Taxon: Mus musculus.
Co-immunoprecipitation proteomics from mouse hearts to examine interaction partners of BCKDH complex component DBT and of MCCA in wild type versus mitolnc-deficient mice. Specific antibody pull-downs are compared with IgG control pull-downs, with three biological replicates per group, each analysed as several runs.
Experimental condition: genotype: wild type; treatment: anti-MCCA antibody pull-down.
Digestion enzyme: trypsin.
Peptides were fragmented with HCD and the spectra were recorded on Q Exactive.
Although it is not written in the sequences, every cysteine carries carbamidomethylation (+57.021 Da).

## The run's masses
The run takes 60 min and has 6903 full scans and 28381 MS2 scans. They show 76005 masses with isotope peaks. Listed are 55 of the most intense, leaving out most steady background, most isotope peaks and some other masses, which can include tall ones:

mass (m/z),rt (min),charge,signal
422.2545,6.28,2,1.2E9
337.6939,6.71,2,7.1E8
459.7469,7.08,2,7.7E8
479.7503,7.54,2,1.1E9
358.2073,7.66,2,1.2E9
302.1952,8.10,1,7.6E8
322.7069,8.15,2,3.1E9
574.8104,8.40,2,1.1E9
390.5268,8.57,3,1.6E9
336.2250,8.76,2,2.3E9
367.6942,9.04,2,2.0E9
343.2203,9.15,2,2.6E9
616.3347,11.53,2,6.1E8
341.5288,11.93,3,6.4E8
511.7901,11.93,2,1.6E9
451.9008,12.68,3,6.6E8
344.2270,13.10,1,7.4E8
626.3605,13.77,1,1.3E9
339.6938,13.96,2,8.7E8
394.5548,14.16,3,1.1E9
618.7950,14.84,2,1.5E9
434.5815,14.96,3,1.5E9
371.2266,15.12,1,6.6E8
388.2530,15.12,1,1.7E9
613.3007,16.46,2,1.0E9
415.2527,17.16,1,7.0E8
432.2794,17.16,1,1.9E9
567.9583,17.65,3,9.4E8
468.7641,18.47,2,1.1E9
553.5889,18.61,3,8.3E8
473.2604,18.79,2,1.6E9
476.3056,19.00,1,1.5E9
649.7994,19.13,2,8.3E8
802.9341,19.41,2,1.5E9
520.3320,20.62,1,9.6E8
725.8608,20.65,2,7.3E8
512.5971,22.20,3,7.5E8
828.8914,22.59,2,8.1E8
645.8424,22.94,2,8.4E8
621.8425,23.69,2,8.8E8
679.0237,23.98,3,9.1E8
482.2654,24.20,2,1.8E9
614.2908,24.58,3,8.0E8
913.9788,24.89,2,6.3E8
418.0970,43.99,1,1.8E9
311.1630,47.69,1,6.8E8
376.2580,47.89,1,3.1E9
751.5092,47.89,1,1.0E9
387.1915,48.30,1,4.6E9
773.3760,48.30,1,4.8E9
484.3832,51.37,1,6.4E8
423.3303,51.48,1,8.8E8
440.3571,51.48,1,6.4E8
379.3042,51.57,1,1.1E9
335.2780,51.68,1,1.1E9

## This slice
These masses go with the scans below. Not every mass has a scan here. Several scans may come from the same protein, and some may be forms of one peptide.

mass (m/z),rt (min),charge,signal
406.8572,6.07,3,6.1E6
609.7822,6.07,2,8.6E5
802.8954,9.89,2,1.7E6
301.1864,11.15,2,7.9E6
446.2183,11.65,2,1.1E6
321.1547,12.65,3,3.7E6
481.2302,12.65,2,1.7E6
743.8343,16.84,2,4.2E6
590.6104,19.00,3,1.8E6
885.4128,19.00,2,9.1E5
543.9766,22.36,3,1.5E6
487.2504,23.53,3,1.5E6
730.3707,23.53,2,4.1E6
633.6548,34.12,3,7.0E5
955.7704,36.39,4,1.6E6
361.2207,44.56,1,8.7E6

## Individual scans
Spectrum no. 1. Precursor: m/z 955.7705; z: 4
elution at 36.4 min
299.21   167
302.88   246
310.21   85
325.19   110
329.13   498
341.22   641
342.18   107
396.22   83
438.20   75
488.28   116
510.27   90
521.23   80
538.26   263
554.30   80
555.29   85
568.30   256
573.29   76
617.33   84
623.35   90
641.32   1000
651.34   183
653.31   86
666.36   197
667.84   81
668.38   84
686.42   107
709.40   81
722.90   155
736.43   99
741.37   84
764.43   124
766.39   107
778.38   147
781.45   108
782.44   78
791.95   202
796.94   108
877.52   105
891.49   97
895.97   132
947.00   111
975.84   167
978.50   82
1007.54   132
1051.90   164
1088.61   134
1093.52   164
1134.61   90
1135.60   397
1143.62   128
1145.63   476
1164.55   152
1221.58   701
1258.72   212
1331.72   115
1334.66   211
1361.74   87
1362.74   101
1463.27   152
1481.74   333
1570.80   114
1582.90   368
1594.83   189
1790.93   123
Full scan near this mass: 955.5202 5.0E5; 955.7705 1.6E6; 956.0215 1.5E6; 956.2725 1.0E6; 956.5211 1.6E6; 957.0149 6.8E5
Peptide call: LGGVNNILLPQGRPPVFQQPVIFLGADVTHPPAGDGK as its M+1 isotope
Certainty: highly likely, 90%
Fragment annotation: 641.32 -> y7, 1221.58 -> y13, 341.22 -> int. NIL, 1481.74 -> y15, 538.26 -> b6-NH3, 1334.66 -> y14, 1594.83 -> y16, 651.34 -> b7-NH3, 975.84 -> y28 3+, 1093.52 -> y11, 1164.55 -> y12, 1463.27 -> y28 2+, 778.38 -> y8, 895.97 -> y18 2+, 764.43 -> b8-NH3, 1790.93 -> y18, 325.19 -> int. QPV, 781.45 -> b8, 342.18 -> int. NNI, 877.52 -> b9-NH3, 310.21 -> int. PVI, 555.29 -> b6, 741.37 -> y15 2+, 668.38 -> b7, 396.22 -> int. LPQG, 978.50 -> y10, 667.84 -> y14 2+, 438.20 -> int. PPAGD

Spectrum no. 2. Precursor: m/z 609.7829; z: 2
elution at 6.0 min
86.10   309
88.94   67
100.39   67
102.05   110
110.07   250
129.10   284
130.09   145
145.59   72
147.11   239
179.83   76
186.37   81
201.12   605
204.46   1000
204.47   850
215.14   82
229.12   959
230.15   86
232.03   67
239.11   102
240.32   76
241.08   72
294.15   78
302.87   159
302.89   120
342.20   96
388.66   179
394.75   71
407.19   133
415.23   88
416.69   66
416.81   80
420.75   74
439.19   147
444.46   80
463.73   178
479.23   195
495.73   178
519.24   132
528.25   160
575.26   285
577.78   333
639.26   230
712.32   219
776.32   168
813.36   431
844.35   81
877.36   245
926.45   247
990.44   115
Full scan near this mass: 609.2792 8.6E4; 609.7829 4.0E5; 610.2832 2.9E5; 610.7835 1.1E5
Peptide call: VEITHCGQM(ox)K
Certainty: almost certain, 99%
Fragment annotation: 229.12 -> b2, 201.12 -> a2, 813.36 -> y7-CH4SO, 577.78 -> precursor-CH4SO 2+, 86.10 -> immonium L/I, 575.26 -> y5-CH4SO, 129.10 -> y1-H2O, 110.07 -> immonium H, 926.45 -> y8-CH4SO, 877.36 -> y7, 147.11 -> y1, 639.26 -> y5, 712.32 -> y6-CH4SO, 479.23 -> y4, 388.66 -> y6 2+, 463.73 -> y8-CH4SO 2+, 495.73 -> y8 2+, 776.32 -> y6, 439.19 -> y7 2+, 130.09 -> y1-NH3, 407.19 -> y7-CH4SO 2+, 990.44 -> y8, 102.05 -> immonium E, 239.11 -> int. TH, 342.20 -> b3, 415.23 -> y4-CH4SO, 230.15 -> y2-CH4SO, 215.14 -> int. IT, 294.15 -> y2

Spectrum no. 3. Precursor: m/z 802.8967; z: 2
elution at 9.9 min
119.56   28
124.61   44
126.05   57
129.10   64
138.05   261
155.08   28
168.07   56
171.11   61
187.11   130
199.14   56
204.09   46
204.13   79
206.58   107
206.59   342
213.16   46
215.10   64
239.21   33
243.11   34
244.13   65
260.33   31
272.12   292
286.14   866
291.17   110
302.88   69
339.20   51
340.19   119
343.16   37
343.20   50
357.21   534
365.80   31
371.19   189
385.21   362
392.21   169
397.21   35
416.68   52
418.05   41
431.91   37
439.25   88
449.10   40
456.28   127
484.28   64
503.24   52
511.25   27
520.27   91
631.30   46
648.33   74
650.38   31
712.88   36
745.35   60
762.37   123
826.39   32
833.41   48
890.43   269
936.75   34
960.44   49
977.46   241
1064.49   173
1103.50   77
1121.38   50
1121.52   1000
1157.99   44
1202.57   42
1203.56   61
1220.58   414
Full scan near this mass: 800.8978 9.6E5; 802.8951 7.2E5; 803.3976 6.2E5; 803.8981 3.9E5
Peptide call: IGDVVGSSGANQQTSGK
Certainty: almost certain, 99%
Fragment annotation: 1121.52 -> y12, 286.14 -> b3, 357.21 -> a4, 1220.58 -> y13, 385.21 -> b4, 272.12 -> int. GDV, 890.43 -> y9, 977.46 -> y10, 371.19 -> int. GDVV, 1064.49 -> y11, 392.21 -> y4, 187.11 -> y2-NH3, 456.28 -> a5, 762.37 -> y7, 291.17 -> y3, 520.27 -> y5, 204.13 -> y2, 1103.50 -> y12-H2O, 648.33 -> y6, 244.13 -> int. VGS, 484.28 -> b5, 215.10 -> int. DV, 129.10 -> y1-H2O, 171.11 -> b2, 1203.56 -> y13-NH3, 745.35 -> y7-NH3, 199.14 -> int. VV, 503.24 -> y5-NH3, 343.20 -> int. VVGS, 960.44 -> y10-NH3, 833.41 -> y8, 631.30 -> y6-NH3, 1202.57 -> y13-H2O, 243.11 -> int. NQ

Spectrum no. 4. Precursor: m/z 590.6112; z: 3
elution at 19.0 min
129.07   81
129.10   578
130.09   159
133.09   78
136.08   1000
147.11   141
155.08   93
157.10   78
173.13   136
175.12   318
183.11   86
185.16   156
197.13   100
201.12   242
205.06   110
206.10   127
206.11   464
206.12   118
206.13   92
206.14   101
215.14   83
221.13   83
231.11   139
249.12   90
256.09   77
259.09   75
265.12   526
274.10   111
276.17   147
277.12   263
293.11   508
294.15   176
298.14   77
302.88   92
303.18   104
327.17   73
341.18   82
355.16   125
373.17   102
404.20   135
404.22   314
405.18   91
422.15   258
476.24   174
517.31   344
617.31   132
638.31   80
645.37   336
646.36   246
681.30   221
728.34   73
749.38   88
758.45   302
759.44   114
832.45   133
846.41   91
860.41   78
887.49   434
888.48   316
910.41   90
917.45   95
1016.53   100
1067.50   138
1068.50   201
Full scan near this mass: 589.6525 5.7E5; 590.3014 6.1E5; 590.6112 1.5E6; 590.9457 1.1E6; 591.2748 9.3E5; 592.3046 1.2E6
Peptide call: VGDTVLGM(ox)ATQCVQM(ox)K
Certainty: highly likely, 90%
Fragment annotation: 129.10 -> a2, 277.12 -> y2-NH3, 681.30 -> y5, 294.15 -> y2, 130.09 -> y1-NH3, 147.11 -> y1, 404.20 -> y3-H2O, 617.31 -> y5-CH4SO, 355.16 -> b4-H2O, 373.17 -> b4, 917.45 -> y8-CH4SO, 405.18 -> y6 2+, 846.41 -> y7-CH4SO, 910.41 -> y7, 157.10 -> b2, 860.41 -> b9

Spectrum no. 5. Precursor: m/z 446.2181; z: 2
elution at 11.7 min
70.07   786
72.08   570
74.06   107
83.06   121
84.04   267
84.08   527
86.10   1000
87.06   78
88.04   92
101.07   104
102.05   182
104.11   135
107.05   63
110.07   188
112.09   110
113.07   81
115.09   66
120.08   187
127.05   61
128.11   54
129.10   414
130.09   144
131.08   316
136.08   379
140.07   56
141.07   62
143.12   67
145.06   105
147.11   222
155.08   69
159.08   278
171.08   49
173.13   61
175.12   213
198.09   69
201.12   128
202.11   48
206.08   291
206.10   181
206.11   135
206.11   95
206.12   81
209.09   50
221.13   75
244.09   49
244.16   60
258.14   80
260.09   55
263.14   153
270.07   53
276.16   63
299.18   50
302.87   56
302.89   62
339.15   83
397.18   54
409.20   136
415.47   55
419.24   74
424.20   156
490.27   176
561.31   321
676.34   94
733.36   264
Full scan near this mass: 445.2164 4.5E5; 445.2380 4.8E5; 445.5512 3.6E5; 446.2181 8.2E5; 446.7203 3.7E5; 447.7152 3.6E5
Peptide call: ASGDAARPF
Certainty: almost certain, 99%
Fragment annotation: 70.07 -> immonium P, 561.31 -> y5, 131.08 -> a2, 159.08 -> b2, 733.36 -> y7, 120.08 -> immonium F, 490.27 -> y4, 263.14 -> y2, 112.09 -> immonium R-NH3, 676.34 -> y6, 88.04 -> immonium D, 419.24 -> y3, 198.09 -> b3-H2O, 141.07 -> b2-H2O, 260.09 -> int. SGD, 299.18 -> int. AAR, 244.09 -> int. GDA

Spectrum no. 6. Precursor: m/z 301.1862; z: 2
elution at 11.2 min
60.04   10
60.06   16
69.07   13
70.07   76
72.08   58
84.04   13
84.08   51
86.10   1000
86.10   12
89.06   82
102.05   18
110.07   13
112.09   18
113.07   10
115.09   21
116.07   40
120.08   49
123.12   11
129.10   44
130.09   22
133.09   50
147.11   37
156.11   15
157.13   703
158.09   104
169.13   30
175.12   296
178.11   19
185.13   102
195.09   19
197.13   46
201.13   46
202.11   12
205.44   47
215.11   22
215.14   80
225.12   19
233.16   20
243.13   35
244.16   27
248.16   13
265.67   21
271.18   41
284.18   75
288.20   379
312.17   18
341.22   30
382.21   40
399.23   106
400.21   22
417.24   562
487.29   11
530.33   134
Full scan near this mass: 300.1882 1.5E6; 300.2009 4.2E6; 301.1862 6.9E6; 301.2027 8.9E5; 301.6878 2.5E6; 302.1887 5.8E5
Peptide call: AIVGGGK
Certainty: highly likely, 85%
Alternatives: anything else [less likely, 15%]
Fragment annotation: 86.10 -> immonium L/I, 157.13 -> a2, 417.24 -> y5, 530.33 -> y6, 185.13 -> b2, 72.08 -> immonium V, 84.08 -> immonium K-NH3, 129.10 -> y1-H2O, 147.11 -> y1, 341.22 -> b4, 130.09 -> y1-NH3, 400.21 -> y5-NH3, 265.67 -> y6 2+

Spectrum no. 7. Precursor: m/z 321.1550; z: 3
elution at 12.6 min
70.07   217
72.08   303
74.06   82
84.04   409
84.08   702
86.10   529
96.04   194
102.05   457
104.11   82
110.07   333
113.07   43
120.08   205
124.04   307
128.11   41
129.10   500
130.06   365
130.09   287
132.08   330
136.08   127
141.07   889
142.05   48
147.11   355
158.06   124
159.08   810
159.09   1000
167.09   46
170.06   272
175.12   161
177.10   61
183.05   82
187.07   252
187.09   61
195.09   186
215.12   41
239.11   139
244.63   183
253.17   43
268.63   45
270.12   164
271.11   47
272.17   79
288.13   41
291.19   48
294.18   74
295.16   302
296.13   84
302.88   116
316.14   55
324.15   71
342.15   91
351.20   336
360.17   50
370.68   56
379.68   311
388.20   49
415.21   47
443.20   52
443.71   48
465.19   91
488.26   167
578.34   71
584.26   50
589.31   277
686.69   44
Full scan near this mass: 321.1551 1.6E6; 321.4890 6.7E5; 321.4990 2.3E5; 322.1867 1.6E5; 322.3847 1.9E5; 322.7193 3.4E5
Peptide call: GEWTHGFK
Certainty: almost certain, 99%
Fragment annotation: 159.09 -> immonium W, 159.08 -> a2, 84.08 -> immonium K-NH3, 129.10 -> y1-H2O, 102.05 -> immonium E, 84.04 -> immonium E-H2O, 147.11 -> y1, 351.20 -> y3, 110.07 -> immonium H, 379.68 -> y6-NH3 2+, 295.16 -> y5 2+, 130.09 -> y1-NH3, 589.31 -> y5, 187.07 -> b2, 120.08 -> immonium F, 244.63 -> y4 2+, 488.26 -> y4, 342.15 -> int. HGF, 296.13 -> int. THG, 74.06 -> y1 2+, 294.18 -> y2, 443.20 -> int. THGF, 388.20 -> y6 2+, 443.71 -> y7-H2O 2+

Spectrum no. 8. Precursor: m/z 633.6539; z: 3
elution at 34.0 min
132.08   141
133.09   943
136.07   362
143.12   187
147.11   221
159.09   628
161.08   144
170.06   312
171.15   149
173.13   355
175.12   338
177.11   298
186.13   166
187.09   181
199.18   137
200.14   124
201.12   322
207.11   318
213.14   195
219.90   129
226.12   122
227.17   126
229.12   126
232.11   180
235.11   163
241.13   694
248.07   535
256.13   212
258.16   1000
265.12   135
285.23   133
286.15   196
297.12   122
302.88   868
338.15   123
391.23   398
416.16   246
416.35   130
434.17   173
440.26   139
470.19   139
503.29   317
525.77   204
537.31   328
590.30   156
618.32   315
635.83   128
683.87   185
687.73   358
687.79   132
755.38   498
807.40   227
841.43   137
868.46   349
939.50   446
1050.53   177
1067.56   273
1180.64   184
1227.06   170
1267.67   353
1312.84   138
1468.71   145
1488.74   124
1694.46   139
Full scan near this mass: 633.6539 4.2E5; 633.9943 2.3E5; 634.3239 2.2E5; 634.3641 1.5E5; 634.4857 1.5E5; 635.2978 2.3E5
Peptide call: WVSCVSLQALHDALSGR
Certainty: almost certain, 99%
Fragment annotation: 258.16 -> a2, 159.09 -> immonium W, 755.38 -> y7, 939.50 -> y9, 1267.67 -> y12, 868.46 -> y8, 175.12 -> y1, 503.29 -> y5, 618.32 -> y6, 1067.56 -> y10, 807.40 -> y15 2+, 525.77 -> y10-NH3 2+, 286.15 -> b2, 683.87 -> y13 2+, 1180.64 -> y11, 1050.53 -> y10-NH3, 434.17 -> int. SCVS

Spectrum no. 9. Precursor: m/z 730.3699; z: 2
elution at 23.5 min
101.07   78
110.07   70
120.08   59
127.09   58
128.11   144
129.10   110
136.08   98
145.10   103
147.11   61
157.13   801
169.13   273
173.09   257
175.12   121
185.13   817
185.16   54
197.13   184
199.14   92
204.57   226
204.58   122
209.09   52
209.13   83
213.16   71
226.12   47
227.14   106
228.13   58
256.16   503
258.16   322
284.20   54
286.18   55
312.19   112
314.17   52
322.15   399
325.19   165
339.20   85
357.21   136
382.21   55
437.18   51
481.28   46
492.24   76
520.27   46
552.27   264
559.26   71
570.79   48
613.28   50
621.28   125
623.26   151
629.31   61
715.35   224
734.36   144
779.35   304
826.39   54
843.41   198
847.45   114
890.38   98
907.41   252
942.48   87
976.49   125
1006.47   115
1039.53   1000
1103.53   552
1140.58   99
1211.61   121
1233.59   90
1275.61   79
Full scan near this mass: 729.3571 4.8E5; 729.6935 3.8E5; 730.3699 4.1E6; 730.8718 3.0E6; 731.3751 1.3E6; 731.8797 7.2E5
Peptide call: AIATPVQGVWDM(ox)R
Certainty: almost certain, 99%
Fragment annotation: 1039.53 -> y9-CH4SO, 185.13 -> b2, 157.13 -> a2, 1103.53 -> y9, 256.16 -> b3, 322.15 -> y2, 258.16 -> y2-CH4SO, 779.35 -> y6, 169.13 -> int. PV-CO, 552.27 -> y9 2+, 173.09 -> int. AT, 907.41 -> y7, 715.35 -> y6-CH4SO, 843.41 -> y7-CH4SO, 197.13 -> int. PV, 325.19 -> int. PVQ, 623.26 -> y4, 357.21 -> b4, 1211.61 -> y11-CH4SO, 175.12 -> y1, 1006.47 -> y8, 145.10 -> int. AT-CO, 1140.58 -> y10-CH4SO, 890.38 -> y7-NH3, 942.48 -> y8-CH4SO, 339.20 -> b4-H2O, 1275.61 -> y11, 101.07 -> immonium Q, 559.26 -> y4-CH4SO, 629.31 -> y11-H2O 2+, 228.13 -> int. VQ, 382.21 -> int. PVQG, 286.18 -> int. IAT, 437.18 -> y3, 520.27 -> y9-CH4SO 2+, 481.28 -> int. PVQGV

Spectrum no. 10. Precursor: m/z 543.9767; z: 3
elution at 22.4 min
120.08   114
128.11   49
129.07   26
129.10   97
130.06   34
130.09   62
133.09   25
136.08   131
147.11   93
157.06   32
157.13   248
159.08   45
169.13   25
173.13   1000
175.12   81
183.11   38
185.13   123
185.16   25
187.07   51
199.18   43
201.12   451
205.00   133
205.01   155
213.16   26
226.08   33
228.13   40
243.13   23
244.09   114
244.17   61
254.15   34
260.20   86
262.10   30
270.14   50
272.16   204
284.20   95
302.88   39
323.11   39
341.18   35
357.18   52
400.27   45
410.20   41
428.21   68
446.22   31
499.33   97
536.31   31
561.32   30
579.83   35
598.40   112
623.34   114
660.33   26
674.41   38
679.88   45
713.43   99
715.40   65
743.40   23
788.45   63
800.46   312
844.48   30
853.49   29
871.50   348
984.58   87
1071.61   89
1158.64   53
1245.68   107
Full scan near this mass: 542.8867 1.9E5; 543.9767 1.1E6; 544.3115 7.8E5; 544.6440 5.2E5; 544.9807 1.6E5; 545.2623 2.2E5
Peptide call: SLAISSSLASDVVRPK
Certainty: almost certain, 99%
Fragment annotation: 173.13 -> a2, 201.12 -> b2, 871.50 -> y8, 800.46 -> y7, 157.13 -> int. LA-CO, 272.16 -> b3, 185.13 -> int. LA, 623.34 -> y12 2+, 244.09 -> int. SSS-H2O, 598.40 -> y5, 1245.68 -> y12, 713.43 -> y6, 129.10 -> y1-H2O, 499.33 -> y4, 147.11 -> y1, 1071.61 -> y10, 984.58 -> y9, 715.40 -> y14 2+, 130.09 -> y1-NH3, 244.17 -> y2, 1158.64 -> y11, 400.27 -> y3, 679.88 -> y13 2+, 159.08 -> int. AS, 183.11 -> b2-H2O, 579.83 -> y11 2+, 254.15 -> b3-H2O, 536.31 -> y10 2+, 262.10 -> int. SSS, 853.49 -> y8-H2O

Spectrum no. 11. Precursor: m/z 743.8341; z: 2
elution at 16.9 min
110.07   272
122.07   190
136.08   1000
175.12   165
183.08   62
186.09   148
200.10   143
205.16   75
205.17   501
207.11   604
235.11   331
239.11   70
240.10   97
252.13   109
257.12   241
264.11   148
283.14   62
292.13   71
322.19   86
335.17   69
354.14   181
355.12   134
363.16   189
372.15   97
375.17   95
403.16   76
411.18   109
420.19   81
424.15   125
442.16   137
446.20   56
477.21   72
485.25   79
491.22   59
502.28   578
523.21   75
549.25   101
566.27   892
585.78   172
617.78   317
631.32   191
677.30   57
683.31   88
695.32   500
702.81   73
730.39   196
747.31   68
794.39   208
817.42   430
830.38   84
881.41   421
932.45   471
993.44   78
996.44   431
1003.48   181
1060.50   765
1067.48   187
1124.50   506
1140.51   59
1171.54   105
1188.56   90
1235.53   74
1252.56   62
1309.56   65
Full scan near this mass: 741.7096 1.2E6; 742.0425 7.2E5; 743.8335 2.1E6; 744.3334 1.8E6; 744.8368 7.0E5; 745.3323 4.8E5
Peptide call: YAQGADSVEPM(ox)FR
Certainty: almost certain, 99%
Fragment annotation: 136.08 -> immonium Y, 566.27 -> y4, 1060.50 -> y10-CH4SO, 207.11 -> a2, 502.28 -> y4-CH4SO, 1124.50 -> y10, 695.32 -> y5, 932.45 -> y8-CH4SO, 996.44 -> y8, 817.42 -> y7-CH4SO, 881.41 -> y7, 235.11 -> b2, 617.78 -> y11-H2O 2+, 257.12 -> int. AQG, 794.39 -> y6, 730.39 -> y6-CH4SO, 631.32 -> y5-CH4SO, 363.16 -> b3, 1067.48 -> y9, 1003.48 -> y9-CH4SO, 175.12 -> y1, 186.09 -> int. QG, 200.10 -> int. AQ, 549.25 -> y4-NH3, 372.15 -> int. QGAD, 1188.56 -> y11-CH4SO, 322.19 -> y2, 420.19 -> b4, 403.16 -> b4-NH3, 1235.53 -> y11-NH3, 335.17 -> a3, 1252.56 -> y11, 491.22 -> b5, 677.30 -> y5-H2O

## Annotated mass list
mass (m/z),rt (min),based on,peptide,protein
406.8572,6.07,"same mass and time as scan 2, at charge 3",VEITHCGQM(ox)K,Ago2
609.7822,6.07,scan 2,VEITHCGQM(ox)K,Ago2
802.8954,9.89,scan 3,IGDVVGSSGANQQTSGK,Plaa
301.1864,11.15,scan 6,AIVGGGK,-
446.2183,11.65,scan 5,ASGDAARPF,Slc25a13
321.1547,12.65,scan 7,GEWTHGFK,Jph2 (or a close relative)
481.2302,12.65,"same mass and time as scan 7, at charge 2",GEWTHGFK,Jph2 (or a close relative)
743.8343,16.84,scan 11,YAQGADSVEPM(ox)FR,Ago2 (or a close relative)
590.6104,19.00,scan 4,VGDTVLGM(ox)ATQCVQM(ox)K,Ago2
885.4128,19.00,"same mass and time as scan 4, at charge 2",VGDTVLGM(ox)ATQCVQM(ox)K,Ago2
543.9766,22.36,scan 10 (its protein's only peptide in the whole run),SLAISSSLASDVVRPK,Mlip (rests on one peptide)
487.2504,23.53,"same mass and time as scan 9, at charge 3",AIATPVQGVWDM(ox)R,Ago2
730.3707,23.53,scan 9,AIATPVQGVWDM(ox)R,Ago2
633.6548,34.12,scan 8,WVSCVSLQALHDALSGR,Ago2
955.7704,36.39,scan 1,LGGVNNILLPQGRPPVFQQPVIFLGADVTHPPAGDGK as its M+1 isotope,Ago2
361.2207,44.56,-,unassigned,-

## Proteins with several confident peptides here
- Scans 1, 2, 4, 8, 9 and 11: 6 peptides of Protein argonaute-2 (Ago2, Q8CJG0). These scans cover residues 135-151, 268-277, 427-439, 495-507, 536-551 and 572-608 of its 860 residues. 1 of the peptides could also come from a close relative.